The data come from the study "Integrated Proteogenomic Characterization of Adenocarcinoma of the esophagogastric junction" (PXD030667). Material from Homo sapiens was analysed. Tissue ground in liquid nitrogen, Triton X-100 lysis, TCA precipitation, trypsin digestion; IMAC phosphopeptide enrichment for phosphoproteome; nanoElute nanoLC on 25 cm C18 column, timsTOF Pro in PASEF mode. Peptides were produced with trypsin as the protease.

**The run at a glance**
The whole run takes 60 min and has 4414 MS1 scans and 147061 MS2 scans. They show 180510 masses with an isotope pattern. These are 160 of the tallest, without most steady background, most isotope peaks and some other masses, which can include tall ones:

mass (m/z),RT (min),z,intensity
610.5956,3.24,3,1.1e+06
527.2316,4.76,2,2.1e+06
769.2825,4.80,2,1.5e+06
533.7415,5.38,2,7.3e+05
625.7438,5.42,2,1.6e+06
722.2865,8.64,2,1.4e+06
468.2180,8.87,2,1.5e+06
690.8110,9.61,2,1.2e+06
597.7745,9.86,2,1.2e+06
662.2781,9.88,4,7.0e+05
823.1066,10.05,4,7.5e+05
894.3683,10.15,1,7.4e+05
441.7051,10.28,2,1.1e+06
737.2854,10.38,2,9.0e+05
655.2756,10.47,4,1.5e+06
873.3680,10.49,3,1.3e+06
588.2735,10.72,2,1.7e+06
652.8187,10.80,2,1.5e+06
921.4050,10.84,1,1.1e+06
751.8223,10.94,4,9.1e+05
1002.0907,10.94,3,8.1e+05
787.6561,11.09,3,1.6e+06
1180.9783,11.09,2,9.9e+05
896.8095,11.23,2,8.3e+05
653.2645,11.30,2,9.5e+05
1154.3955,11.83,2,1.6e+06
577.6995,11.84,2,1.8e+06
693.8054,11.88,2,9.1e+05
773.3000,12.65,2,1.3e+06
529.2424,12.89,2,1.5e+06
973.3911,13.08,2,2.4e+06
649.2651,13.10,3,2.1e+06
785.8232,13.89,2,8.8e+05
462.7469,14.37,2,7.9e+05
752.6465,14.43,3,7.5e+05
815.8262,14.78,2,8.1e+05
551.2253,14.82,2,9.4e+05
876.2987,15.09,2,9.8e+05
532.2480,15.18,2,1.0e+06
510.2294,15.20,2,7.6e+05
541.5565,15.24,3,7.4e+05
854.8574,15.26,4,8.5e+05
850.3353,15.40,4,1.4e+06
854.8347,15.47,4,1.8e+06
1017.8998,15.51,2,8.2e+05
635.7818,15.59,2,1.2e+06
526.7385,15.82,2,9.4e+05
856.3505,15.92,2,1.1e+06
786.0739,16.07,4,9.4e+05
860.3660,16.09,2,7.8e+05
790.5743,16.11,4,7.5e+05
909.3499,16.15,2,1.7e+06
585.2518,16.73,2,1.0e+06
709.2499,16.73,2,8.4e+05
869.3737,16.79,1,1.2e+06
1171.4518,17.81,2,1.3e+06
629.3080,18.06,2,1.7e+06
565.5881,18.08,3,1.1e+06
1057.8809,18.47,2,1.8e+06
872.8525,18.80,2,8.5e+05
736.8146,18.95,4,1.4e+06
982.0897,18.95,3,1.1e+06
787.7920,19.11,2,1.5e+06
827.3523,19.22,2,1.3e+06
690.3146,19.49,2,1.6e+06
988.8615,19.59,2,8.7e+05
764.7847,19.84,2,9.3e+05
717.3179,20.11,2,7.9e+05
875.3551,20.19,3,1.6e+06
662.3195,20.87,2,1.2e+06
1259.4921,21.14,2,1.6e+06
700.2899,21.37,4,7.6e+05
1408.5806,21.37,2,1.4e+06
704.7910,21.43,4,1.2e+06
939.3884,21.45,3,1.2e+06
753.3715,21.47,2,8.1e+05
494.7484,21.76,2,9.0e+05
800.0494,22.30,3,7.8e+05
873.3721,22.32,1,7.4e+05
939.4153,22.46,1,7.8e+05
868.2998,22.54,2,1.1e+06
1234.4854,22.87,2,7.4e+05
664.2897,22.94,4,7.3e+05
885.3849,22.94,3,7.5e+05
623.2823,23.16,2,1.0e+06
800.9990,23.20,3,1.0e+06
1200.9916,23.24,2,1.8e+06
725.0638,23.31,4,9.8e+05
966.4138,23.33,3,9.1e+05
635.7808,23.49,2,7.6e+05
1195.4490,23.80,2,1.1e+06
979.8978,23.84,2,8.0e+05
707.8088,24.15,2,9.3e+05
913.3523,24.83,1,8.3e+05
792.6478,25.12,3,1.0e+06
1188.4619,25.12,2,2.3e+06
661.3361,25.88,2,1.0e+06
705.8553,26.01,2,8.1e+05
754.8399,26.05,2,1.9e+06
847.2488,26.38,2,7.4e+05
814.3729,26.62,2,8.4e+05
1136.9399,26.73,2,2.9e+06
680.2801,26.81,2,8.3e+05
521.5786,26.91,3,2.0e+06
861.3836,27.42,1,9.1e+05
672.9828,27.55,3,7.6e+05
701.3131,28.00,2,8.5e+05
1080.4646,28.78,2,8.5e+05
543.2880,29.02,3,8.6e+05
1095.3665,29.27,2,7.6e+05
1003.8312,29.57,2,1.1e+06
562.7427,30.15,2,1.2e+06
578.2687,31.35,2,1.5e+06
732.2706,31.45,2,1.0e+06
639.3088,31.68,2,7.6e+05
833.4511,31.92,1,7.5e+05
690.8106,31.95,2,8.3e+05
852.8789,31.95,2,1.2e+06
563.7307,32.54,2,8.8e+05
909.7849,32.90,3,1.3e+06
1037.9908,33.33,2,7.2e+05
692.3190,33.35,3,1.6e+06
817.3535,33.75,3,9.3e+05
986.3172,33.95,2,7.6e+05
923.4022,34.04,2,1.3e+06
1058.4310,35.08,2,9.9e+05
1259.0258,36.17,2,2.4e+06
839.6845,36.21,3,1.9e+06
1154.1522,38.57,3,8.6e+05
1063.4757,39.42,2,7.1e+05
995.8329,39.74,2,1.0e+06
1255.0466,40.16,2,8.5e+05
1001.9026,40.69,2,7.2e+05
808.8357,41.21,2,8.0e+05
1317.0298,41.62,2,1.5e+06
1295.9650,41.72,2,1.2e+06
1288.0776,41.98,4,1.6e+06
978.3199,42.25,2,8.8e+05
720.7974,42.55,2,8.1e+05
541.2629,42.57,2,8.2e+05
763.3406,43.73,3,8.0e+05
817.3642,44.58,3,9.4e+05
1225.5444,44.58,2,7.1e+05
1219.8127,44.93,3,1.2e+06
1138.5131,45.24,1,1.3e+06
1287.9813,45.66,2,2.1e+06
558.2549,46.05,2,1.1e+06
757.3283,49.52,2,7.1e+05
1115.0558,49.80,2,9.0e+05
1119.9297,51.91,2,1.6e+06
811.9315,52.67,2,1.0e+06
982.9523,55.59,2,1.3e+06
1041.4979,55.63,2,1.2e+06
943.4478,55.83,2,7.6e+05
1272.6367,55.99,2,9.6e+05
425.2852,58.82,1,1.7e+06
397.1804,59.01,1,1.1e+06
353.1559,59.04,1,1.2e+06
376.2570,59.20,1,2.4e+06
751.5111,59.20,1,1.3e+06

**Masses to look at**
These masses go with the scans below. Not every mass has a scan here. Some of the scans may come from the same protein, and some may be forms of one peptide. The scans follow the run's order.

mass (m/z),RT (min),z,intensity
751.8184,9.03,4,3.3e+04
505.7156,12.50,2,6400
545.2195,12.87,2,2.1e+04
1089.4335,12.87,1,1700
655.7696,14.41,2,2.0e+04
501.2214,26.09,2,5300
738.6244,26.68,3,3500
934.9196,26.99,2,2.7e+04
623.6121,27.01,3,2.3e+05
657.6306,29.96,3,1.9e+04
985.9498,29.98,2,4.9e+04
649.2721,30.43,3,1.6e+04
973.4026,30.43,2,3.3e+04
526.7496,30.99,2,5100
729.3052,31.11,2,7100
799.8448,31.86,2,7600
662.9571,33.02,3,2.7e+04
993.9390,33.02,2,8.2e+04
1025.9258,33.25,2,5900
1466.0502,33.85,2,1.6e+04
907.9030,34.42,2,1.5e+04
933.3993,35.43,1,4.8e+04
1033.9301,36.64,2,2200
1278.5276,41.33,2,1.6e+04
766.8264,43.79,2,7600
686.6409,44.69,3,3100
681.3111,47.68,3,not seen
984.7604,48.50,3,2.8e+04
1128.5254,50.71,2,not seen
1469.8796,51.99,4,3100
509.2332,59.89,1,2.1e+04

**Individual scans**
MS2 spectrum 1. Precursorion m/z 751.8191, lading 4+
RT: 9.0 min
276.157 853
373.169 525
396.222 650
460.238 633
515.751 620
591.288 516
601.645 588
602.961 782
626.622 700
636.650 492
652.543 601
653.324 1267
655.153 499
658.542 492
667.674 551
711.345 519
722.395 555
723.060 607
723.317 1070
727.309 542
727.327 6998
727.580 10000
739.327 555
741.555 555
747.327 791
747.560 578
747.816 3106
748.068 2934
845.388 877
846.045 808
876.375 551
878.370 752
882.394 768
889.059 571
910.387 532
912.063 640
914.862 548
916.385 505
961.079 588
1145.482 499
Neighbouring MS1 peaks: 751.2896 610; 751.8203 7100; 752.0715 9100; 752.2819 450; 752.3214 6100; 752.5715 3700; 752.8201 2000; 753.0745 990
First choice: unassigned

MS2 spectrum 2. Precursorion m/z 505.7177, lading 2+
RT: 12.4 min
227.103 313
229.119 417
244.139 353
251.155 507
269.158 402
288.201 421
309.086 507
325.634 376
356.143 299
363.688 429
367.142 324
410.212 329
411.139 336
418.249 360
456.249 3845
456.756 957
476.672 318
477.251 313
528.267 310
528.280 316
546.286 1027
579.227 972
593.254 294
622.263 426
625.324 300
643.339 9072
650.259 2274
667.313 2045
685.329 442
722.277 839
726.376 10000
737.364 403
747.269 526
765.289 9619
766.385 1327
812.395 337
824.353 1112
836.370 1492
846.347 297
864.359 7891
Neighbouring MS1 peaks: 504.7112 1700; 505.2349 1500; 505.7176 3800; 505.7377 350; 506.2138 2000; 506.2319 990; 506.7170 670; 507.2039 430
First choice: RSS[+79.9663]PAADVQ
Confidence in the match: 95%
Close rivals: -
From: Leukocyte immunoglobulin-like receptor subfamily B member 4 (LILRB4, Q8NHJ6) (or a close relative)
Labelled peaks: b7+ = 765.289, b8+ = 864.359, b6+ = 650.259, b7-H3PO4+ = 667.313, b8-H3PO4+ = 766.385, b5+ = 579.227, b7-H2O+ = 747.269, y2-NH3+ = 229.119, b6++ = 325.634, b2+ = 244.139, b3+ = 411.139, b4-H3PO4+ = 410.212, b8-H2O+ = 846.347

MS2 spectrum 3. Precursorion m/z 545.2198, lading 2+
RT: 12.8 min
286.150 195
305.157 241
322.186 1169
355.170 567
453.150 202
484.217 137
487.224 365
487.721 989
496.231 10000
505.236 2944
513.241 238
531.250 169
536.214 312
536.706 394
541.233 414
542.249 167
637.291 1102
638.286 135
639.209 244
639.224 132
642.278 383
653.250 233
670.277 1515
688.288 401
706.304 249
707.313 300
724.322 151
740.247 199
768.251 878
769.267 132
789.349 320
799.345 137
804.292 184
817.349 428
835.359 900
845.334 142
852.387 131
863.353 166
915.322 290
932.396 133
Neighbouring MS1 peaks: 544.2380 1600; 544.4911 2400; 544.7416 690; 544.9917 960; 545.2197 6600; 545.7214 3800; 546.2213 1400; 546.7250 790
First choice: RES[+79.9663]GEEFR
Confidence in the match: 99%
Close rivals: -
From: Alpha-2-macroglobulin receptor-associated protein (LRPAP1, P30533)
Labelled peaks: precursor-H3PO4++ = 496.231, b6-H3PO4+ = 670.277, y2+ = 322.186, y5+ = 637.291, y7-H3PO4+ = 835.359, b6+ = 768.251, b3-H3PO4+ = 355.170, b7-H3PO4+ = 817.349, b5-H3PO4+ = 541.233, precursor-NH3++ = 536.706, precursor-H2O++ = 536.214, b7+ = 915.322, y6-H3PO4+ = 706.304, b5+ = 639.209, y2-NH3+ = 305.157, b3+ = 453.150, b2+ = 286.150, y6+ = 804.292

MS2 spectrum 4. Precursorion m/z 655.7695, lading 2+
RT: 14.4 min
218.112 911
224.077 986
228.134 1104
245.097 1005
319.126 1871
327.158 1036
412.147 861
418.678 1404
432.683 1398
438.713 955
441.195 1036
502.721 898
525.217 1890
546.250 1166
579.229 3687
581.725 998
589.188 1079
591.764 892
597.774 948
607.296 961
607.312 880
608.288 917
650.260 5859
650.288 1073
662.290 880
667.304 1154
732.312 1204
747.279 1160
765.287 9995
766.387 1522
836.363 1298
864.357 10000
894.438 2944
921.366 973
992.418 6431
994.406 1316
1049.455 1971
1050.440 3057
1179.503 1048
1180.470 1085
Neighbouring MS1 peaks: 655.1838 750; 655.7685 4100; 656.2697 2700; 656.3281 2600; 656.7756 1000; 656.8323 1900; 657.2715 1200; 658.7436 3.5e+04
Relative to scan 2, this peptide measures about 300.10 Da heavier. Shared peaks include scan 2's b5+, b6+, b7+ and b8+.
First choice: RSS[+79.9663]PAADVQGEN
Confidence in the match: 80%
Close rivals: RS[+79.9663]SPAADVQGEN (confidence 20%)
The doubt is over which residue is modified.
From: Leukocyte immunoglobulin-like receptor subfamily B member 4 (LILRB4, Q8NHJ6)
Labelled peaks for the leading candidate: b8+ = 864.357, b7+ = 765.287, b9+ = 992.418, b6+ = 650.260, b5+ = 579.229, b9-H3PO4+ = 894.438, b10+ = 1049.455, b10++ = 525.217, y3+ = 319.126, b8-H3PO4+ = 766.387, b8++ = 432.683, a8+ = 836.363, y7+ = 732.312, y5+ = 546.250, b7-H2O+ = 747.279, b7-H3PO4+ = 667.304, int. VQ = 228.134

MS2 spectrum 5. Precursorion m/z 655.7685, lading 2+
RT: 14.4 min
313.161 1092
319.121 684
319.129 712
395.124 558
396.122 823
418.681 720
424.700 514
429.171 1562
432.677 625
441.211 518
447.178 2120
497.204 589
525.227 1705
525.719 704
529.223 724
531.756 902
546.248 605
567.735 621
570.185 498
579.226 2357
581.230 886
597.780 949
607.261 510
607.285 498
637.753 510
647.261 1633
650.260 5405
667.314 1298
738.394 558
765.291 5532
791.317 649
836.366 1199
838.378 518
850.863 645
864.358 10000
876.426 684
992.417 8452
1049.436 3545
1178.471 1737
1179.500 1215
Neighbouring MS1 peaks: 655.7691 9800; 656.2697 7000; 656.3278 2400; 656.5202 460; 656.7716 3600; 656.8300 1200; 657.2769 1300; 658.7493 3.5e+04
Against scan 2, this peptide measures about 300.10 Da heavier. The peaks in common include scan 2's b5+, b6+, b7+ and b8+.
First choice: RSS[+79.9663]PAADVQGEN
Confidence in the match: 80%
Close rivals: RS[+79.9663]SPAADVQGEN (confidence 20%)
The doubt is over which residue is modified.
From: Leukocyte immunoglobulin-like receptor subfamily B member 4 (LILRB4, Q8NHJ6)
Labelled peaks for the leading candidate: b8+ = 864.358, b9+ = 992.417, b7+ = 765.291, b6+ = 650.260, b10+ = 1049.436, b5+ = 579.226, y4+ = 447.178, b11+ = 1178.471, b10++ = 525.227, precursor-NH3++ = 647.261, y4-H2O+ = 429.171, b7-H3PO4+ = 667.314, a8+ = 836.366, b3-H3PO4+ = 313.161, b11-NH3++ = 581.230, y5-NH3+ = 529.223, y3+ = 319.121, b8++ = 432.677, y5+ = 546.248

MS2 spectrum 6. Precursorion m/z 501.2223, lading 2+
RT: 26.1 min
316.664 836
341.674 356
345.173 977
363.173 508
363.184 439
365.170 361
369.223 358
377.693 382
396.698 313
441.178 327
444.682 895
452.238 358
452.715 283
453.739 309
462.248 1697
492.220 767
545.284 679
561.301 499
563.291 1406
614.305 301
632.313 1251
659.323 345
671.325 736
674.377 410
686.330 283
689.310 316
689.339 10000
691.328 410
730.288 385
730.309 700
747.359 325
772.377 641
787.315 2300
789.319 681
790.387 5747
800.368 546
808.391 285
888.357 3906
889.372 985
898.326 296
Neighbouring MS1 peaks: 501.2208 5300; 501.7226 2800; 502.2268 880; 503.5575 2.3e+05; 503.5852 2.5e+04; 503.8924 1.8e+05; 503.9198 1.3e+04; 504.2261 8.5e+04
First choice: LTGS[+79.9663]TVGMR
Confidence in the match: 95%
Close rivals: -
From: Diphosphomevalonate decarboxylase (MVD, P53602)
Labelled peaks: y7-H3PO4+ = 689.339, y8-H3PO4+ = 790.387, y8+ = 888.357, y7+ = 787.315, y4+ = 462.248, y5+ = 563.291, y6-H3PO4+ = 632.313, y7-H3PO4++ = 345.173, y8++ = 444.682, y6-H3PO4++ = 316.664, precursor-H2O++ = 492.220, y5-H2O+ = 545.284, y3+ = 363.184, y6+ = 730.288, precursor-H3PO4++ = 452.238

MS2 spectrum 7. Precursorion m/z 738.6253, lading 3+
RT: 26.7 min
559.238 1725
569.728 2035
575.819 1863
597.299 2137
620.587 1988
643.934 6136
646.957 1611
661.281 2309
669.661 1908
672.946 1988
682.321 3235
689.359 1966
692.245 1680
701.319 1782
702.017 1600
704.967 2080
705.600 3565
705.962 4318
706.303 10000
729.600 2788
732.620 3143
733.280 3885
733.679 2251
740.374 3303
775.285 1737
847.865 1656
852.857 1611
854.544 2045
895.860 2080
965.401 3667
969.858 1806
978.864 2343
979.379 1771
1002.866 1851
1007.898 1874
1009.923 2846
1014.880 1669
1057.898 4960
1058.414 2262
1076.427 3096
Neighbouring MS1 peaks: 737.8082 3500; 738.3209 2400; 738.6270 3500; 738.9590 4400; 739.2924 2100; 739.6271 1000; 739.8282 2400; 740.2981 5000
First choice: VSASS[+79.9663]ENFHVGENDENQDR
Confidence in the match: 50%
Close rivals: VSAS[+79.9663]SENFHVGENDENQDR (confidence 35%)
The doubt is over which residue is modified.
From: Sodium- and chloride-dependent neutral and basic amino acid transporter B(0+) (SLC6A14, Q9UN76)
Labelled peaks for the leading candidate: y18++ = 1057.898, precursor-H3PO4+++ = 705.962, y17-H3PO4++ = 965.401, y18+++ = 705.600, precursor-H2O+++ = 732.620, y16++ = 978.864, y5+ = 661.281, y9-H2O+ = 1058.414, b10++ = 569.728, y16-H2O++ = 969.858

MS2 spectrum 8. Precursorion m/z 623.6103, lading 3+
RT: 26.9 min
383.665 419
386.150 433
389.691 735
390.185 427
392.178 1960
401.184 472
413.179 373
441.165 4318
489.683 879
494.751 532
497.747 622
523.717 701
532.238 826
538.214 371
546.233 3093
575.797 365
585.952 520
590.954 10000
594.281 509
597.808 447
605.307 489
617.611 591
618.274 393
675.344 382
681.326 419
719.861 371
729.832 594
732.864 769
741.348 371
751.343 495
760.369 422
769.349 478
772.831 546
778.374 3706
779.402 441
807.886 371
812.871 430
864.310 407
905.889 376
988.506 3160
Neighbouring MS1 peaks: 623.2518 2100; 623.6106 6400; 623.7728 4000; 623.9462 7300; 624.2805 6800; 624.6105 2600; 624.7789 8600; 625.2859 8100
First choice: RNS[+79.9663]RDGDPLPSSLSC[+57.0215]K
Confidence in the match: 90%
Close rivals: -
From: Diphosphomevalonate decarboxylase (MVD, P53602)
Labelled peaks: precursor-H3PO4+++ = 590.954, b7++ = 441.165, y7+ = 778.374, y9+ = 988.506, b9++ = 546.233, b7-H3PO4++ = 392.178, b14-H3PO4++ = 732.864, y7++ = 389.691, b13-NH3++ = 729.832, precursor-H2O+++ = 617.611, b14-H2O++ = 772.831, y9++ = 494.751, y5+ = 594.281, b15-H3PO4++ = 812.871, y7-H2O+ = 760.369, y6+ = 681.326, b7-NH3+ = 864.310, y15-H3PO4++ = 807.886

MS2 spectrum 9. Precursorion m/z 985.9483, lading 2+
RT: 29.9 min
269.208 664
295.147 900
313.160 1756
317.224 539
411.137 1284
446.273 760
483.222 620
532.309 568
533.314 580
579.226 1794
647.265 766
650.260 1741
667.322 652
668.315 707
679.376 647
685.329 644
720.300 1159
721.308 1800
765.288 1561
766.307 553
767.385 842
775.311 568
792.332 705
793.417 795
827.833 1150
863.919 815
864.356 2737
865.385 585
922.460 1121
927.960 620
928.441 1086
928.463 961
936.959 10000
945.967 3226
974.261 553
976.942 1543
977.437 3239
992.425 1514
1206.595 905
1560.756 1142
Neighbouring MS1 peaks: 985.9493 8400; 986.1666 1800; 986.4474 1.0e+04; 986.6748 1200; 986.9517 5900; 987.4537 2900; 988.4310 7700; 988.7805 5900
Relative to scan 2, this peptide measures about 960.46 Da heavier. Recurring here: scan 2's b3+, b5+, b6+, b7+ and b8+.
First choice: RSS[+79.9663]PAADVQGENFSGAAVK
Confidence in the match: 90%
Close rivals: RS[+79.9663]SPAADVQGENFSGAAVK (confidence 10%)
The doubt is over which residue is modified.
From: a variant or close relative of Leukocyte immunoglobulin-like receptor subfamily B member 4 (LILRB4, Q8NHJ6)
Labelled peaks for the leading candidate: precursor-H3PO4++ = 936.959, precursor-NH3++ = 977.437, b8+ = 864.356, b5+ = 579.226, b3-H3PO4+ = 313.160, b6+ = 650.260, b7+ = 765.288, precursor-H2O++ = 976.942, b9+ = 992.425, b3+ = 411.137, b13++ = 720.300, b16++ = 827.833, y16+ = 1560.756, y9+ = 922.460, y12+ = 1206.595, b18-H3PO4++ = 863.919, y8+ = 793.417, b15++ = 792.332, b7-H3PO4+ = 667.322, y7+ = 679.376, y6+ = 532.309

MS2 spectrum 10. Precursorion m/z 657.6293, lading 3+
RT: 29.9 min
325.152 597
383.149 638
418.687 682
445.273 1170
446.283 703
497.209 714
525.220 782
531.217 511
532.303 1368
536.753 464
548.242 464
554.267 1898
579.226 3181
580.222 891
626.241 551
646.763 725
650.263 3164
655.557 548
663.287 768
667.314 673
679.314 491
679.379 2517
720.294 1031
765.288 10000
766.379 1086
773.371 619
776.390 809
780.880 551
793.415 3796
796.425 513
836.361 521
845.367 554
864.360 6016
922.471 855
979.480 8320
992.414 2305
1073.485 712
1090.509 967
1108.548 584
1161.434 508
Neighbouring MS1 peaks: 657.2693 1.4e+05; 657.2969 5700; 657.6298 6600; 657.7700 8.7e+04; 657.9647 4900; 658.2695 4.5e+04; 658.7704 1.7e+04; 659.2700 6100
Same neutral mass as scan 9, at another charge and at about the same time. Recurring here: that scan's b6+, b7+, b8+, b9+, b13++, y6+, y7+ and y8+.
First choice: RSS[+79.9663]PAADVQGENFSGAAVK
Confidence in the match: 80%
Close rivals: RS[+79.9663]SPAADVQGENFSGAAVK (confidence 20%)
The doubt is over which residue is modified.
From: a variant or close relative of Leukocyte immunoglobulin-like receptor subfamily B member 4 (LILRB4, Q8NHJ6)
Labelled peaks for the leading candidate: b7+ = 765.288, y10+ = 979.480, b8+ = 864.360, y8+ = 793.415, b5+ = 579.226, b6+ = 650.263, y7+ = 679.379, b9+ = 992.414, y11++ = 554.267, y6+ = 532.303, y5+ = 445.273, b8-H3PO4+ = 766.379, b13++ = 720.294, y11-NH3+ = 1090.509, y8-NH3+ = 776.390, b10++ = 525.220, b12++ = 646.763, b7-H3PO4+ = 667.314, b7++ = 383.149, y16++ = 780.880, a8+ = 836.361

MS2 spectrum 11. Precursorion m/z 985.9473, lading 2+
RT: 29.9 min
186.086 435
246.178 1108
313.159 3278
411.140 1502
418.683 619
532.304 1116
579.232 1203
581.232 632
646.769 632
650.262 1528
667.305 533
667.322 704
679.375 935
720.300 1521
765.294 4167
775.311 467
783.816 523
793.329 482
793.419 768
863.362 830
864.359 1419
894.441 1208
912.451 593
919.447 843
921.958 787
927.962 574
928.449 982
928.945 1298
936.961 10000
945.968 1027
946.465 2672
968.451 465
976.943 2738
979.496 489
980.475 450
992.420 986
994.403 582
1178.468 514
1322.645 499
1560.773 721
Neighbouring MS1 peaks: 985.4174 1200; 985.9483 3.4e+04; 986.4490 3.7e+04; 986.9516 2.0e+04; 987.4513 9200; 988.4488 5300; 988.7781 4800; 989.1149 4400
The same precursor as scan 9 and at about the same time. Shared peaks include scan 9's b7+, b8+, b9+, b13++, y6+, y7+, y8+ and y16+.
First choice: RSS[+79.9663]PAADVQGENFSGAAVK
Confidence in the match: 90%
Close rivals: RS[+79.9663]SPAADVQGENFSGAAVK (confidence 10%)
The doubt is over which residue is modified.
From: a variant or close relative of Leukocyte immunoglobulin-like receptor subfamily B member 4 (LILRB4, Q8NHJ6)
Labelled peaks for the leading candidate: precursor-H3PO4++ = 936.961, b7+ = 765.294, b3-H3PO4+ = 313.159, precursor-H2O++ = 976.943, b6+ = 650.262, b13++ = 720.300, b3+ = 411.140, b8+ = 864.359, b9-H3PO4+ = 894.441, b5+ = 579.232, y6+ = 532.304, y2+ = 246.178, b9+ = 992.420, y7+ = 679.375, b17++ = 863.362, y8+ = 793.419, y16+ = 1560.773, b7-H3PO4+ = 667.322, b11-NH3++ = 581.232, b12++ = 646.769, b15-NH3++ = 783.816, b11+ = 1178.468, y10+ = 979.496, int. QG = 186.086

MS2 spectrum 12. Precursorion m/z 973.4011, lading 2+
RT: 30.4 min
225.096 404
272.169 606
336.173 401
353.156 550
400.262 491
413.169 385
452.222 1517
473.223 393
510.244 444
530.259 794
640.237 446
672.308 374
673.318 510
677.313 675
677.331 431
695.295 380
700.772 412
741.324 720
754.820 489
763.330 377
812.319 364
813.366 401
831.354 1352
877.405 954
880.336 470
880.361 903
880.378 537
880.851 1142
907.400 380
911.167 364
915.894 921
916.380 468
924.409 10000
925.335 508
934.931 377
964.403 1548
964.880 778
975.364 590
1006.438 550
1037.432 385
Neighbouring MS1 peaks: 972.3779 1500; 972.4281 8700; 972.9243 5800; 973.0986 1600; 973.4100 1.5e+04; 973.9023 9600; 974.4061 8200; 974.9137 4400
First choice: VSHQGYS[+79.9663]TEAEFEEPR
Confidence in the match: 85%
Close rivals: VSHQGYST[+79.9663]EAEFEEPR (confidence 10%)
The doubt is over which residue is modified.
From: Alpha-2-macroglobulin receptor-associated protein (LRPAP1, P30533)
Labelled peaks for the leading candidate: precursor-H3PO4++ = 924.409, precursor-H2O++ = 964.403, b4+ = 452.222, y14-H3PO4++ = 831.354, y7+ = 877.405, y14++ = 880.361, y4+ = 530.259, precursor-NH3++ = 964.880, b7-H3PO4+ = 741.324, y2+ = 272.169, int. SHQ = 353.156, y8+ = 1006.438, y5+ = 677.331, int. SH = 225.096, b6+ = 672.308

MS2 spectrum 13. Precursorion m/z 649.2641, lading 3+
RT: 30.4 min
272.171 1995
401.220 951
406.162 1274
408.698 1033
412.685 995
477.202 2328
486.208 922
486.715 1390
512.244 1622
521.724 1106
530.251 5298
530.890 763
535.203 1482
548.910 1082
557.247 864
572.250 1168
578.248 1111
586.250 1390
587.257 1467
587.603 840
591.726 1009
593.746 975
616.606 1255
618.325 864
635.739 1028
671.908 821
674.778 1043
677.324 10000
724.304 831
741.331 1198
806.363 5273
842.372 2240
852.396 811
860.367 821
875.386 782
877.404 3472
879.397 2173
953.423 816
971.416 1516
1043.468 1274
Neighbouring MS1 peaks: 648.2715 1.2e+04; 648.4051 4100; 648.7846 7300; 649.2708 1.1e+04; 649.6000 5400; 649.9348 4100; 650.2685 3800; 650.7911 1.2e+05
First choice: VSHQGYS[+79.9663]TEAEFEEPR
Confidence in the match: 50%
Close rivals: VS[+79.9663]HQGYSTEAEFEEPR (confidence 40%); VSHQGYST[+79.9663]EAEFEEPR (confidence 5%)
The doubt is over which residue is modified.
From: Alpha-2-macroglobulin receptor-associated protein (LRPAP1, P30533)
Labelled peaks for the leading candidate: y5+ = 677.324, y4+ = 530.251, y6+ = 806.363, y7+ = 877.404, b8-H3PO4+ = 842.372, y2+ = 272.171, y4-H2O+ = 512.244, b9-H3PO4+ = 971.416, b9++ = 535.203, b11-H3PO4++ = 586.250, int. EFE = 406.162, precursor-H3PO4+++ = 616.606, b7-H3PO4+ = 741.331, b9-H3PO4++ = 486.208, b13-H3PO4++ = 724.304

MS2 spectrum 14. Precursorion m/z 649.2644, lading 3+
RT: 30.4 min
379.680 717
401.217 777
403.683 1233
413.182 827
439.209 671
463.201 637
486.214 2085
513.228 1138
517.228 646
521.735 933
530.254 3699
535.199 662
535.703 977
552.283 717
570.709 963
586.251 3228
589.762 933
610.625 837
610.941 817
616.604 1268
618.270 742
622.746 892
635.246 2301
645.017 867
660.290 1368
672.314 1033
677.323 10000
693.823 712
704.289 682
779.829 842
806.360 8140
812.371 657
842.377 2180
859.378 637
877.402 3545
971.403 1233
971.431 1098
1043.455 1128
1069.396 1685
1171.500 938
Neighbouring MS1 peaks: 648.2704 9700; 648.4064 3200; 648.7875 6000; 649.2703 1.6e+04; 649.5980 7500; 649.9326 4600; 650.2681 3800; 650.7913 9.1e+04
Same neutral mass as scan 12, at another charge and at about the same time. The peaks in common include that scan's b6+, y4+, y5+ and y7+.
First choice: VSHQGYS[+79.9663]TEAEFEEPR
Confidence in the match: 75%
Close rivals: VS[+79.9663]HQGYSTEAEFEEPR (confidence 10%); VSHQGYST[+79.9663]EAEFEEPR (confidence 5%)
The doubt is over which residue is modified.
From: Alpha-2-macroglobulin receptor-associated protein (LRPAP1, P30533)
Labelled peaks for the leading candidate: y5+ = 677.323, y6+ = 806.360, y4+ = 530.254, y7+ = 877.402, b11-H3PO4++ = 586.251, b11++ = 635.246, b8-H3PO4+ = 842.377, b9-H3PO4++ = 486.214, b9+ = 1069.396, y5-NH3+ = 660.290, precursor-H3PO4+++ = 616.604, y6++ = 403.683, y4-NH3+ = 513.228, b9-H3PO4+ = 971.431, b6+ = 672.314, b11-H3PO4+ = 1171.500, b10-H3PO4++ = 521.735, y3+ = 401.217, y7++ = 439.209, b9++ = 535.199, y7-H2O+ = 859.378

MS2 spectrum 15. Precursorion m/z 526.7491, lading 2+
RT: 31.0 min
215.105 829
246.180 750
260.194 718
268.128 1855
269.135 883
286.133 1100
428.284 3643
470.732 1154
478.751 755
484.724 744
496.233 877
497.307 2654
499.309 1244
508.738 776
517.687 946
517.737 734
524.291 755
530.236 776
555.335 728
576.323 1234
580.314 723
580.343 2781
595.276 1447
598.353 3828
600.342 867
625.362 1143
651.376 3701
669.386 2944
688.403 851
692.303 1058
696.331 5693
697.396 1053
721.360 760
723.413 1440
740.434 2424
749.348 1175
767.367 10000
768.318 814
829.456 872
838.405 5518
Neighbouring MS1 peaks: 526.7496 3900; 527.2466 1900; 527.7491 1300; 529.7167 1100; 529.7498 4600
First choice: [+42.0106]-ATAATS[+79.9663]PALK
Confidence in the match: 99%
Close rivals: -
From: Conserved oligomeric Golgi complex subunit 1 (COG1, Q8WTW3)
Labelled peaks: y7+ = 767.367, y6+ = 696.331, y8+ = 838.405, y6-H3PO4+ = 598.353, y4+ = 428.284, y7-H3PO4+ = 669.386, y5-H3PO4+ = 497.307, y8-H3PO4+ = 740.434, b3-H2O+ = 268.128, y5+ = 595.276, y7-H2O+ = 749.348, b2+ = 215.105, y2+ = 260.194

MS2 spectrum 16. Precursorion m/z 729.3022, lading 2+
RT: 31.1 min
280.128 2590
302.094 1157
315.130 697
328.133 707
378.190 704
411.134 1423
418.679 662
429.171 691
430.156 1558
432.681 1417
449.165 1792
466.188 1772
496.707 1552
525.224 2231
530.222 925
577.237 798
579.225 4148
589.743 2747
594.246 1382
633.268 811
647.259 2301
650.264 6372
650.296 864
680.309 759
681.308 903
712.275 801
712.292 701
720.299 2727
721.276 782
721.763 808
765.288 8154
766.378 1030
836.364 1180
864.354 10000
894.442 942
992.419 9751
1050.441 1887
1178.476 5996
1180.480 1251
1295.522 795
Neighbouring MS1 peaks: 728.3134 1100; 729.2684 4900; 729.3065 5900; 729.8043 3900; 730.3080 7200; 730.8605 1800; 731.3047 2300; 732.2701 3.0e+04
Relative to scan 2, this peptide measures about 447.17 Da heavier. Recurring here: that scan's b3+, b5+, b6+, b7+ and b8+.
First choice: RSS[+79.9663]PAADVQGENF
Confidence in the match: 75%
Close rivals: RS[+79.9663]SPAADVQGENF (confidence 20%)
The doubt is over which residue is modified.
From: Leukocyte immunoglobulin-like receptor subfamily B member 4 (LILRB4, Q8NHJ6)
Labelled peaks for the leading candidate: b8+ = 864.354, b9+ = 992.419, b7+ = 765.288, b6+ = 650.264, b11+ = 1178.476, b5+ = 579.225, b11++ = 589.743, precursor-H2O++ = 720.299, y2+ = 280.128, b10++ = 525.224, y4-NH3+ = 449.165, y4+ = 466.188, b9++ = 496.707, b3+ = 411.134, b8++ = 432.681, y5+ = 594.246, a8+ = 836.364, b8-H3PO4+ = 766.378, b9-H3PO4+ = 894.442, precursor-H3PO4++ = 680.309, int. QGE = 315.130, int. QGEN = 429.171

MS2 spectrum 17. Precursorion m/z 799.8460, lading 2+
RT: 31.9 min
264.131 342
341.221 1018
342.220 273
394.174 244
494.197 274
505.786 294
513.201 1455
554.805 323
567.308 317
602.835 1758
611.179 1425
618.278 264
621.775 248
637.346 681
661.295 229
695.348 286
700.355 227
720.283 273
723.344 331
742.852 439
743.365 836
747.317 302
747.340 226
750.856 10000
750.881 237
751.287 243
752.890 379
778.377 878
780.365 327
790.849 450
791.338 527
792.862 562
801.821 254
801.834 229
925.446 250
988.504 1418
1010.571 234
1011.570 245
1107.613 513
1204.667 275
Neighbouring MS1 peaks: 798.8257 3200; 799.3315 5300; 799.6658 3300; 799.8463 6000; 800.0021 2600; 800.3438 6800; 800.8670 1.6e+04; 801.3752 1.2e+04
First choice: S[+79.9663]RDGDPLPSSLSC[+57.0215]K
Confidence in the match: 60%
Close rivals: -
From: Diphosphomevalonate decarboxylase (MVD, P53602), if the peptide is right
Labelled peaks: precursor-H3PO4++ = 750.856, b5-H3PO4+ = 513.201, b5+ = 611.179, y9+ = 988.504, y7+ = 778.377, precursor-NH3++ = 791.338, precursor-H2O++ = 790.849, b7-H3PO4+ = 723.344, b9-H2O++ = 494.197, y3+ = 394.174

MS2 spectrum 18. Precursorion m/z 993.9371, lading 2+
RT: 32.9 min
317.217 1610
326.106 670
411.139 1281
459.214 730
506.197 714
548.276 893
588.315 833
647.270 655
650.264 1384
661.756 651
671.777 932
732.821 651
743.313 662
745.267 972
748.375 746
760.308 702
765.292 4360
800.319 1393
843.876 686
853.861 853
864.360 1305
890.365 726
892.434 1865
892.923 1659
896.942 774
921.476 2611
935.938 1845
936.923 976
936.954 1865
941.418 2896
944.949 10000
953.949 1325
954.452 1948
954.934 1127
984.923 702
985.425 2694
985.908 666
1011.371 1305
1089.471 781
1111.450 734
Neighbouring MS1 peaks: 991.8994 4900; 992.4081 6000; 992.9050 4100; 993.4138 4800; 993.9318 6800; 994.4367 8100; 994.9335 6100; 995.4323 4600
Compared with scan 2, the neutral mass is about 976.44 Da heavier. Recurring here: that scan's b3+, b6+, b7+ and b8+.
First choice: RSS[+79.9663]PAADVQGENFC[+57.0215]AAVK
Confidence in the match: 75%
Close rivals: RS[+79.9663]SPAADVQGENFC[+57.0215]AAVK (confidence 15%)
The doubt is over which residue is modified.
From: Leukocyte immunoglobulin-like receptor subfamily B member 4 (LILRB4, Q8NHJ6)
Labelled peaks for the leading candidate: precursor-H3PO4++ = 944.949, b7+ = 765.292, precursor-NH3++ = 985.425, y3+ = 317.217, b14++ = 800.319, b6+ = 650.264, b8+ = 864.360, b3+ = 411.139, precursor-H2O++ = 984.923

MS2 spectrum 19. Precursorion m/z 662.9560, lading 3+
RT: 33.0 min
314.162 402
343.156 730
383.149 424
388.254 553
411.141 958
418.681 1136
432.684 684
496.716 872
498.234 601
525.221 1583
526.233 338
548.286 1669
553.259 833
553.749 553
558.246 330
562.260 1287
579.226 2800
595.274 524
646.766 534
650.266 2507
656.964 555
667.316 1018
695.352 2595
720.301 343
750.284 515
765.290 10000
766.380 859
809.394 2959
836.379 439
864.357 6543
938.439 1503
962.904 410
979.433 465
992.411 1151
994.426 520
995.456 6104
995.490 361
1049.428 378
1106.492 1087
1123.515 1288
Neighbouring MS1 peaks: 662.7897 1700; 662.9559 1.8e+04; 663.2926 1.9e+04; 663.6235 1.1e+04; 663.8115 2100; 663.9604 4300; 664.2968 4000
Against scan 2, the neutral mass is about 976.43 Da heavier. Shared peaks include scan 2's b3+, b5+, b6+, b7+ and b8+.
First choice: RSS[+79.9663]PAADVQGENFC[+57.0215]AAVK
Confidence in the match: 75%
Close rivals: RS[+79.9663]SPAADVQGENFC[+57.0215]AAVK (confidence 20%)
The doubt is over which residue is modified.
From: Leukocyte immunoglobulin-like receptor subfamily B member 4 (LILRB4, Q8NHJ6)
Labelled peaks for the leading candidate: b7+ = 765.290, b8+ = 864.357, y9+ = 995.456, y7+ = 809.394, b5+ = 579.226, y6+ = 695.352, b6+ = 650.266, y5+ = 548.286, b10++ = 525.221, y8+ = 938.439, y10+ = 1123.515, y10++ = 562.260, b9+ = 992.411, y10-NH3+ = 1106.492, b7-H3PO4+ = 667.316, b3+ = 411.141, b9++ = 496.716, b8-H3PO4+ = 766.380, y10-H2O++ = 553.259, b8++ = 432.684, y9++ = 498.234, precursor-H2O+++ = 656.964, y4+ = 388.254, y10-NH3++ = 553.749, b12++ = 646.766, b7++ = 383.149, b10+ = 1049.428, b13++ = 720.301

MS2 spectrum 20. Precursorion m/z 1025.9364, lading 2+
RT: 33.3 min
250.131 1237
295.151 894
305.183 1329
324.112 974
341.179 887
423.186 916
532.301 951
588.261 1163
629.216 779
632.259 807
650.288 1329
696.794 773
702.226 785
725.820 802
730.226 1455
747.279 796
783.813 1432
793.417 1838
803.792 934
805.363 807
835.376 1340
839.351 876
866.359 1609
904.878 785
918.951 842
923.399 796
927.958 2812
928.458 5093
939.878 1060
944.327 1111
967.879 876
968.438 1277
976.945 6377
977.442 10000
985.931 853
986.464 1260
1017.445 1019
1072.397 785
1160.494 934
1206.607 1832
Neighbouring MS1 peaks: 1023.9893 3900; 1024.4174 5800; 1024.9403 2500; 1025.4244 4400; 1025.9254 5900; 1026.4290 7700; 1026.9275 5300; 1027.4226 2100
Compared with scan 9, this peptide measures about 79.98 Da heavier. Shared peaks include scan 9's y6+, y8+ and y12+. Shifted by that mass: scan 9's b6+ to 730.226, b8+ to 944.327, b9+ to 1072.397.
First choice: RS[+79.9663]S[+79.9663]PAADVQGENFSGAAVK
Confidence in the match: 90%
Close rivals: -
From: a variant or close relative of Leukocyte immunoglobulin-like receptor subfamily B member 4 (LILRB4, Q8NHJ6)
Labelled peaks: precursor-H3PO4++ isotope = 977.442, precursor-H3PO4++ = 976.945, y8+ = 793.417, y12+ = 1206.607, b6+ = 730.226, b8+ = 944.327, b2+ = 324.112, y6+ = 532.301, b14++ = 803.792, b11-H3PO4+ = 1160.494, b6-H3PO4+ = 632.259, b7-H3PO4+ = 747.279, b9+ = 1072.397

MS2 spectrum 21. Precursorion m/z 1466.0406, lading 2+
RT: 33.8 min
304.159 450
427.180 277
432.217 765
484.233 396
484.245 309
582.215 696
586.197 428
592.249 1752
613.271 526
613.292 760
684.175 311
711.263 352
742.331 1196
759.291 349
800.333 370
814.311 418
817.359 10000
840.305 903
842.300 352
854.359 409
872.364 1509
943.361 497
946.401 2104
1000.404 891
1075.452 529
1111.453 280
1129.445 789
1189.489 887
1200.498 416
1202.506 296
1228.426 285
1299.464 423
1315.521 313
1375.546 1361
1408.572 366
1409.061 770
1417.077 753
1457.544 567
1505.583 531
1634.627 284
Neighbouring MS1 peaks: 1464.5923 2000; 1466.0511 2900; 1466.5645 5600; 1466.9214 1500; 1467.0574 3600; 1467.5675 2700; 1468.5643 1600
First choice: S[+79.9663]VVSEEEEEEAEEGENEEPQC[+57.0215]QER
Confidence in the match: 50%
Close rivals: SVVS[+79.9663]EEEEEEAEEGENEEPQC[+57.0215]QER (confidence 50%)
The doubt is over which residue is modified.
From: Histone acetyltransferase KAT6A (KAT6A, Q92794)
Labelled peaks for the leading candidate: y6+ = 817.359, y7+ = 946.401, y4+ = 592.249, y11+ = 1375.546, b7-H3PO4+ = 742.331, b7+ = 840.305, b9-H3PO4+ = 1000.404, y9+ = 1189.489, b10-H3PO4+ = 1129.445, y3+ = 432.217, precursor-H3PO4++ = 1417.077, b5+ = 582.215, precursor-NH3++ = 1457.544, y8+ = 1075.452, y2+ = 304.159, b11-H3PO4+ = 1200.498, y6-NH3+ = 800.333, b6+ = 711.263, b5-H3PO4+ = 484.245

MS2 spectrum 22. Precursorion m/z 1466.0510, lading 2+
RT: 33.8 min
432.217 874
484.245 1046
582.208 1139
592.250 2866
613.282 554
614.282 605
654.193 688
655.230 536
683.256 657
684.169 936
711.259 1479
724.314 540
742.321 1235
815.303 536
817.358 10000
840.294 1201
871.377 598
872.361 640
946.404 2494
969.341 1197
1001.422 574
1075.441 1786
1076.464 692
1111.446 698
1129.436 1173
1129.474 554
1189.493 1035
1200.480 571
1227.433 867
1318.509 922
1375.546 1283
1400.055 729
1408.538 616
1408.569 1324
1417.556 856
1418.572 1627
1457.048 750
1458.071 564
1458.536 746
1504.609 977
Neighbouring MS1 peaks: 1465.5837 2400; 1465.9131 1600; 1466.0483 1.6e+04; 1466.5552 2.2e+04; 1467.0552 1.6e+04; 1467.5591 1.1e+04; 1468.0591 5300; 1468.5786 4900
First choice: SVVS[+79.9663]EEEEEEAEEGENEEPQC[+57.0215]QER
Confidence in the match: 70%
Close rivals: S[+79.9663]VVSEEEEEEAEEGENEEPQC[+57.0215]QER (confidence 30%)
The doubt is over which residue is modified.
From: Histone acetyltransferase KAT6A (KAT6A, Q92794)
Labelled peaks for the leading candidate: y6+ = 817.358, y4+ = 592.250, y7+ = 946.404, y8+ = 1075.441, b6+ = 711.259, y11+ = 1375.546, b7-H3PO4+ = 742.321, b7+ = 840.294, b8+ = 969.341, b10-H3PO4+ = 1129.436, b5+ = 582.208, b5-H3PO4+ = 484.245, y9+ = 1189.493, y12+ = 1504.609, y10+ = 1318.509, y3+ = 432.217, b10+ = 1227.433, precursor-H2O++ = 1457.048, b8-H3PO4+ = 871.377, b11-H3PO4+ = 1200.480, b6-H3PO4+ = 613.282

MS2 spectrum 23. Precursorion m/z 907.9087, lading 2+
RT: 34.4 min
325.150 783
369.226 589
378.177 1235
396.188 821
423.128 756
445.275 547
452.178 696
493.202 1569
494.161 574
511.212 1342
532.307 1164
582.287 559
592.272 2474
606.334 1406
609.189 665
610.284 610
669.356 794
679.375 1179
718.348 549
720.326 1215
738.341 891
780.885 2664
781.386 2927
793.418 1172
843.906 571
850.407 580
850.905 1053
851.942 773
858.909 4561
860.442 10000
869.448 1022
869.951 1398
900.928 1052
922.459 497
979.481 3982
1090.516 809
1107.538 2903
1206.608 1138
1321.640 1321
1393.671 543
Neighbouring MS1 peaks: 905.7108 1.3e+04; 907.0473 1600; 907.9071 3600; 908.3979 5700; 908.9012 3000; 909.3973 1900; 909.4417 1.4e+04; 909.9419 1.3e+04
Relative to scan 11, the neutral mass is about 156.08 Da lighter. Shared peaks include that scan's y6+, y7+, y8+ and y10+.
First choice: SS[+79.9663]PAADVQGENFSGAAVK
Confidence in the match: 85%
Close rivals: S[+79.9663]SPAADVQGENFSGAAVK (confidence 15%)
The doubt is over which residue is modified.
From: a variant or close relative of Leukocyte immunoglobulin-like receptor subfamily B member 4 (LILRB4, Q8NHJ6)
Labelled peaks for the leading candidate: precursor-H3PO4++ = 858.909, y10+ = 979.481, y16++ isotope = 781.386, y11+ = 1107.538, y16++ = 780.885, b6-H3PO4+ = 511.212, y13+ = 1321.640, y7+ = 679.375, y8+ = 793.418, y6+ = 532.307, y12+ = 1206.608, b8-H3PO4+ = 738.341, b5-H3PO4+ = 396.188, y11-NH3+ = 1090.516, b4-H3PO4+ = 325.150, b4+ = 423.128, b6+ = 609.189, b7-H3PO4+ = 610.284, b5+ = 494.161, int. PAADVQ = 582.287, y5+ = 445.275, y9+ = 922.459

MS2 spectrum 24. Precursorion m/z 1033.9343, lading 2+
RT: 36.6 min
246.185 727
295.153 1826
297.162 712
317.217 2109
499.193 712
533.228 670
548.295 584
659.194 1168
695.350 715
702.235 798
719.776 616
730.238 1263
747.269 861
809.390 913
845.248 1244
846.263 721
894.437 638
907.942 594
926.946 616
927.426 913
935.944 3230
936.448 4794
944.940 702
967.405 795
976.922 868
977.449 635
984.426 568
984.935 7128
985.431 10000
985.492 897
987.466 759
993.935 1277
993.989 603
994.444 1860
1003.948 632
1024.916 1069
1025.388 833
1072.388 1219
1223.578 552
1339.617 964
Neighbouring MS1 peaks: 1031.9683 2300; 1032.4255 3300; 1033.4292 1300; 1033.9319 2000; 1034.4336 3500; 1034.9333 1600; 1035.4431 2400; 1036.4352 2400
First choice: RS[+79.9663]S[+79.9663]PAADVQGENFC[+57.0215]AAVK
Confidence in the match: 90%
Close rivals: -
From: Leukocyte immunoglobulin-like receptor subfamily B member 4 (LILRB4, Q8NHJ6)
Labelled peaks: precursor-H3PO4++ isotope = 985.431, precursor-H3PO4++ = 984.935, y3+ = 317.217, b6+ = 730.238, b7+ = 845.248, b9+ = 1072.388, b5+ = 659.194, precursor-H2O++ = 1024.916, y7+ = 809.390, b7-H3PO4+ = 747.269, a6+ = 702.235, y2+ = 246.185, y6+ = 695.350, y9-H2O+ = 977.449, y5+ = 548.295

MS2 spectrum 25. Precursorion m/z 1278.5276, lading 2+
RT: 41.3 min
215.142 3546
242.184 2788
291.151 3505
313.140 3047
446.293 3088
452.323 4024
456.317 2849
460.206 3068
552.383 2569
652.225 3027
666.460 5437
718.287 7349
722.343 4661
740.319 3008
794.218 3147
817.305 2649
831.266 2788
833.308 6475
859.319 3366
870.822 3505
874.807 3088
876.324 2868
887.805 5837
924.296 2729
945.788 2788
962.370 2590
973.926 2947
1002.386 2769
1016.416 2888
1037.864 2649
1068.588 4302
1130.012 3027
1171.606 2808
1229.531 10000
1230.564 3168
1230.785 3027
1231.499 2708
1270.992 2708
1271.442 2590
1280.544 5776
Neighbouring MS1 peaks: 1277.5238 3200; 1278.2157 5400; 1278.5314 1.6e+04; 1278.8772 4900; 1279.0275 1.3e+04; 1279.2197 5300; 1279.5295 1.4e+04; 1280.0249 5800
First choice: SKDEEEDEES[+79.9663]DDADDTPILKPV
Confidence in the match: 75%
Close rivals: SKDEEEDEESDDADDT[+79.9663]PILKPV (confidence 5%)
The doubt is over which residue is modified.
From: Histone acetyltransferase KAT6A (KAT6A, Q92794), if the peptide is right
Labelled peaks for the leading candidate: precursor-H3PO4++ = 1229.531, b6+ = 718.287, b7+ = 833.308, y6+ = 666.460, y10+ = 1068.588, int. PILK = 452.323, y2+ = 215.142, b4+ = 460.206, y4+ = 456.317, b16++ = 945.788, b8+ = 962.370, y5-NH3+ = 552.383

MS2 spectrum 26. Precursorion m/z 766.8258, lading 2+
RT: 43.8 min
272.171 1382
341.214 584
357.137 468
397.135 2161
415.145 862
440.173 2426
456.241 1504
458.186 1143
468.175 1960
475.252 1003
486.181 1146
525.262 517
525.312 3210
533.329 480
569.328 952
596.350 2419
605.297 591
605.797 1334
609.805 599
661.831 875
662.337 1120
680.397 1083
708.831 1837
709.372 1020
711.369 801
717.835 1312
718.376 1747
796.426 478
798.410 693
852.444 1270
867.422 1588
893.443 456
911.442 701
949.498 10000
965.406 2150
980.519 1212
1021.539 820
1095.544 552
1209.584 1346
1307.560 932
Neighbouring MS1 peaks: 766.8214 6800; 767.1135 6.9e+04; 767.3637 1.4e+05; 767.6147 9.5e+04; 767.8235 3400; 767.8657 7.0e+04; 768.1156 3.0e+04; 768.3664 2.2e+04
First choice: ESES[+79.9663]APGDFSLSVK
Confidence in the match: 80%
Close rivals: ES[+79.9663]ESAPGDFSLSVK (confidence 10%)
The doubt is over which residue is modified.
From: Growth factor receptor-bound protein 2 (GRB2, P62993)
Labelled peaks for the leading candidate: y9+ = 949.498, precursor-H3PO4++ = 717.835, y8+ = 852.444, b5-H3PO4+ = 486.181, y6+ = 680.397, y9++ = 475.252, b4-H3PO4+ = 415.145, y12-H3PO4++ = 609.805, y5+ = 533.329

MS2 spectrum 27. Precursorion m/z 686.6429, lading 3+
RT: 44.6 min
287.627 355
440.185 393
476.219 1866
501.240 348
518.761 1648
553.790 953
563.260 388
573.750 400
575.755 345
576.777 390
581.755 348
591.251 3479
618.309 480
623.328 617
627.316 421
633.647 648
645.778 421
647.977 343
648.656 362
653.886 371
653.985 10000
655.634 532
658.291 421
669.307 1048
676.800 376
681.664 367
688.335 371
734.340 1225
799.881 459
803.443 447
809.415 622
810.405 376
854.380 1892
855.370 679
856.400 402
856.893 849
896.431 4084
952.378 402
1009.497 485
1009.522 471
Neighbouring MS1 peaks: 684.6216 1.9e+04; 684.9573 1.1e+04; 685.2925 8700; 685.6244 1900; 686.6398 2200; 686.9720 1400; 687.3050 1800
First choice: REM[+15.9949]ASPPS[+79.9663]PLSGEFLDTK
Confidence in the match: 90%
Close rivals: -
From: Leukocyte immunoglobulin-like receptor subfamily B member 4 (LILRB4, Q8NHJ6) (or a close relative)
Labelled peaks: precursor-H3PO4+++ = 653.985, y8+ = 896.431, b5+ = 591.251, b8-H3PO4+ = 854.380, b9-H3PO4++ = 476.219, y13++ = 734.340, b13-H3PO4++ = 669.307, y10++ = 553.790, b16-H3PO4++ = 856.893, y7+ = 809.415, y5+ = 623.328, y9+ = 1009.522, b8+ = 952.378, a5+ = 563.260, y12-H2O++ = 676.800, b10++ = 581.755

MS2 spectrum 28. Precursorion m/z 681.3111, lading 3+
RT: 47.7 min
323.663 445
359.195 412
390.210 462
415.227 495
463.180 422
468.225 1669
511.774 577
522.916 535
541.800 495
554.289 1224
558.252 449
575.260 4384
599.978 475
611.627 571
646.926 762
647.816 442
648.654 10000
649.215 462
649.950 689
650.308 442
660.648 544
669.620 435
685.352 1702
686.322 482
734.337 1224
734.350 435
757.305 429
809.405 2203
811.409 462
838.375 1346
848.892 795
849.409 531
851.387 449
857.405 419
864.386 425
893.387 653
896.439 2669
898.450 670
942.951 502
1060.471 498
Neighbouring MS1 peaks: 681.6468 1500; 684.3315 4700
Compared with scan 27, the neutral mass is about 16.00 Da lighter. The peaks in common include scan 27's y7+, y8+ and y13++. Shifted by that mass: that scan's b5+ to 575.260.
First choice: REMASPPS[+79.9663]PLSGEFLDTK
Confidence in the match: 90%
Close rivals: -
From: Leukocyte immunoglobulin-like receptor subfamily B member 4 (LILRB4, Q8NHJ6) (or a close relative)
Labelled peaks: precursor-H3PO4+++ = 648.654, b5+ = 575.260, y8+ = 896.439, y7+ = 809.405, y13-H3PO4++ = 685.352, b9-H3PO4++ = 468.225, b8-H3PO4+ = 838.375, y13++ = 734.337, b16-H3PO4++ = 848.892

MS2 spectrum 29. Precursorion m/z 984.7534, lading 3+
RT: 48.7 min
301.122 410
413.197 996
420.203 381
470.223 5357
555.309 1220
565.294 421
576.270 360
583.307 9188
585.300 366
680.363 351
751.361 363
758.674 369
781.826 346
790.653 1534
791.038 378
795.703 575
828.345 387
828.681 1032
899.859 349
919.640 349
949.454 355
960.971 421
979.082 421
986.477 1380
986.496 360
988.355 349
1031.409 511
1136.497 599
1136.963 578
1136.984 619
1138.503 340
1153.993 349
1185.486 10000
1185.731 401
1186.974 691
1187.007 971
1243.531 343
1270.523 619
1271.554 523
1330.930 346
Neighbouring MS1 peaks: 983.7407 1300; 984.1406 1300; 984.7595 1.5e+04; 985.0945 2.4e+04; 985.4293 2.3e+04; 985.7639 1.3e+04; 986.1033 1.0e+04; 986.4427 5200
First choice: unidentified

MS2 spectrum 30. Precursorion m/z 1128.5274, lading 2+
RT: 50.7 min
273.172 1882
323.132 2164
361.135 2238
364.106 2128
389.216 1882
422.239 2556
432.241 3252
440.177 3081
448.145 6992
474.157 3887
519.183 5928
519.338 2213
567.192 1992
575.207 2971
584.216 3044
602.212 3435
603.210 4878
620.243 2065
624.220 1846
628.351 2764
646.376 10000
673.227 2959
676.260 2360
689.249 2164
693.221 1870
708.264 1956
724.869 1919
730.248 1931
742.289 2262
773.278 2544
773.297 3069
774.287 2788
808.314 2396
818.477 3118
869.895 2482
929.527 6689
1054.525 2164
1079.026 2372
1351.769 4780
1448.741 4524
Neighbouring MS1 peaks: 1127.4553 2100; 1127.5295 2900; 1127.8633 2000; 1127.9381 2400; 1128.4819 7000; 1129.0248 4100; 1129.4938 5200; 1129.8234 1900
First choice: DSMNATSTPAALS[+79.9663]PSVLTTPSK
Confidence in the match: 90%
Close rivals: -
From: Protein HIRA (HIRA, P54198)
Labelled peaks: y6+ = 646.376, b4+ = 448.145, y9+ = 929.527, b5+ = 519.183, b6-NH3+ = 603.210, y14+ = 1448.741, b6-H2O+ = 602.212, y4+ = 432.241, b8+ = 808.314, b7-H2O+ = 689.249, b6+ = 620.243, y14++ = 724.869

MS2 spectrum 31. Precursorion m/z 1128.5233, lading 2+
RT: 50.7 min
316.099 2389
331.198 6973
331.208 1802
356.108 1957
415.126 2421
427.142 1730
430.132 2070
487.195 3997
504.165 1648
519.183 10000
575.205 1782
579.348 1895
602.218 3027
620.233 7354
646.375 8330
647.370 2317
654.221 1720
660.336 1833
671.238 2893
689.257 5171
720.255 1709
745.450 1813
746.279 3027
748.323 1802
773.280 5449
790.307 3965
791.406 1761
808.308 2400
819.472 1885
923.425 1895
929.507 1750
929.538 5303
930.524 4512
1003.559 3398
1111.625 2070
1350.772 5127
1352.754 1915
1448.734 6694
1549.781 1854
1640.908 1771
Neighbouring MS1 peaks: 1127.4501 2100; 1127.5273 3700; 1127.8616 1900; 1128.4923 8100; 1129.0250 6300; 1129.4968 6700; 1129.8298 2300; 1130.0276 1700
Same precursor as scan 30 and at about the same time. The peaks in common include that scan's b5+, b6+, b8+, y6+, y9+ and y14+.
First choice: DSMNATSTPAALS[+79.9663]PSVLTTPSK
Confidence in the match: 90%
Close rivals: -
From: Protein HIRA (HIRA, P54198)
Labelled peaks: b5+ = 519.183, y6+ = 646.375, b6+ = 620.233, y3+ = 331.198, y14+ = 1448.734, y9+ = 929.538, b7-H2O+ = 689.257, y14-H3PO4+ = 1350.772, b8-H2O+ = 790.307, b6-H2O+ = 602.218, b8+ = 808.308, b3-H2O+ = 316.099, b4-H2O+ = 430.132, y11-H3PO4+ = 1111.625, y15+ = 1549.781, y7+ = 745.450

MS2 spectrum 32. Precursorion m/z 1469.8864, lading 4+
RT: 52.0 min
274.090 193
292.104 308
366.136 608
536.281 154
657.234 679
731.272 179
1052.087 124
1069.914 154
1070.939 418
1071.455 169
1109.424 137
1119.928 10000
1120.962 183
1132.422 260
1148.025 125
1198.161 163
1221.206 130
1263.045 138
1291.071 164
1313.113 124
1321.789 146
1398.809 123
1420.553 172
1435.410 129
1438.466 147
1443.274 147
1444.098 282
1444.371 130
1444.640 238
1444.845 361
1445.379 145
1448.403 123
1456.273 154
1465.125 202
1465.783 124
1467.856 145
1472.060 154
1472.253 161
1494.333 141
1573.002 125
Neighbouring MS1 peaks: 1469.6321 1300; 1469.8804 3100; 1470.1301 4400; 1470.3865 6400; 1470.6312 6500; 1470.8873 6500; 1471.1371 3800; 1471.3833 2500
First choice: none found

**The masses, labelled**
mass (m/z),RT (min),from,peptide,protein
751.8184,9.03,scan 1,unassigned,-
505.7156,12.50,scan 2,RSS[+79.9663]PAADVQ,LILRB4 (or a close relative)
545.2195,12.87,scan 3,RES[+79.9663]GEEFR,LRPAP1
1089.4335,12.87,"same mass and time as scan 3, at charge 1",RES[+79.9663]GEEFR,LRPAP1
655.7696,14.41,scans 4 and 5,RSS[+79.9663]PAADVQGEN (site uncertain),LILRB4
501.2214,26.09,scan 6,LTGS[+79.9663]TVGMR,MVD
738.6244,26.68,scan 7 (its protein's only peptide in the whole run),VSASS[+79.9663]ENFHVGENDENQDR (site uncertain),SLC6A14 (rests on one peptide)
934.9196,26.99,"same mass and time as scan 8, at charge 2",RNS[+79.9663]RDGDPLPSSLSC[+57.0215]K,MVD
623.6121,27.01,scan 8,RNS[+79.9663]RDGDPLPSSLSC[+57.0215]K,MVD
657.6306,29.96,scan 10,RSS[+79.9663]PAADVQGENFSGAAVK (site uncertain),a variant or close relative of LILRB4
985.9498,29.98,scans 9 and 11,RSS[+79.9663]PAADVQGENFSGAAVK (site uncertain),a variant or close relative of LILRB4
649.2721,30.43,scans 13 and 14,VSHQGYS[+79.9663]TEAEFEEPR (site uncertain),LRPAP1
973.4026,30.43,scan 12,VSHQGYS[+79.9663]TEAEFEEPR (site uncertain),LRPAP1
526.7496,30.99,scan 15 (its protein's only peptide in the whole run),[+42.0106]-ATAATS[+79.9663]PALK,COG1 (rests on one peptide)
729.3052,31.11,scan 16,RSS[+79.9663]PAADVQGENF (site uncertain),LILRB4
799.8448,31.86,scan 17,S[+79.9663]RDGDPLPSSLSC[+57.0215]K (uncertain),"MVD, if the peptide is right"
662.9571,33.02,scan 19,RSS[+79.9663]PAADVQGENFC[+57.0215]AAVK (site uncertain),LILRB4
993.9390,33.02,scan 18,RSS[+79.9663]PAADVQGENFC[+57.0215]AAVK (site uncertain),LILRB4
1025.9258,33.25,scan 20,RS[+79.9663]S[+79.9663]PAADVQGENFSGAAVK,a variant or close relative of LILRB4
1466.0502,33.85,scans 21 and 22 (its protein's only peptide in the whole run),SVVS[+79.9663]EEEEEEAEEGENEEPQC[+57.0215]QER (site uncertain),KAT6A (rests on one peptide)
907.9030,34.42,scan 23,SS[+79.9663]PAADVQGENFSGAAVK (site uncertain),a variant or close relative of LILRB4
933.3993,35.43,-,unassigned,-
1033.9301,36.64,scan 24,RS[+79.9663]S[+79.9663]PAADVQGENFC[+57.0215]AAVK,LILRB4
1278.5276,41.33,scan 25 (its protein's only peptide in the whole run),SKDEEEDEES[+79.9663]DDADDTPILKPV (uncertain),"KAT6A, if the peptide is right (rests on one peptide)"
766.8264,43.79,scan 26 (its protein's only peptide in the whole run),ESES[+79.9663]APGDFSLSVK (site uncertain),GRB2 (rests on one peptide)
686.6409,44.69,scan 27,REM[+15.9949]ASPPS[+79.9663]PLSGEFLDTK,LILRB4 (or a close relative)
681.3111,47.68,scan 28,REMASPPS[+79.9663]PLSGEFLDTK,LILRB4 (or a close relative)
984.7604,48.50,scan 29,unassigned,-
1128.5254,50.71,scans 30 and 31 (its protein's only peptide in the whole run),DSMNATSTPAALS[+79.9663]PSVLTTPSK,HIRA (rests on one peptide)
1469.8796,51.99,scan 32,unassigned,-
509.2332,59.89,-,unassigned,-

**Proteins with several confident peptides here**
- Scans 2, 4, 5, 9, 10, 11, 16, 18, 19, 20, 23, 24, 27 and 28: 7 peptides of Leukocyte immunoglobulin-like receptor subfamily B member 4 (LILRB4, Q8NHJ6) or of its close relatives.
- Scans 3, 12, 13 and 14: 2 peptides of Alpha-2-macroglobulin receptor-associated protein (LRPAP1, P30533). These scans cover residues 48-55 and 241-256 of its 357 residues.
- Scans 6 and 8: 2 peptides of Diphosphomevalonate decarboxylase (MVD, P53602). These scans cover residues 94-109 and 208-216 of its 400 residues. Scan 17 may belong here too.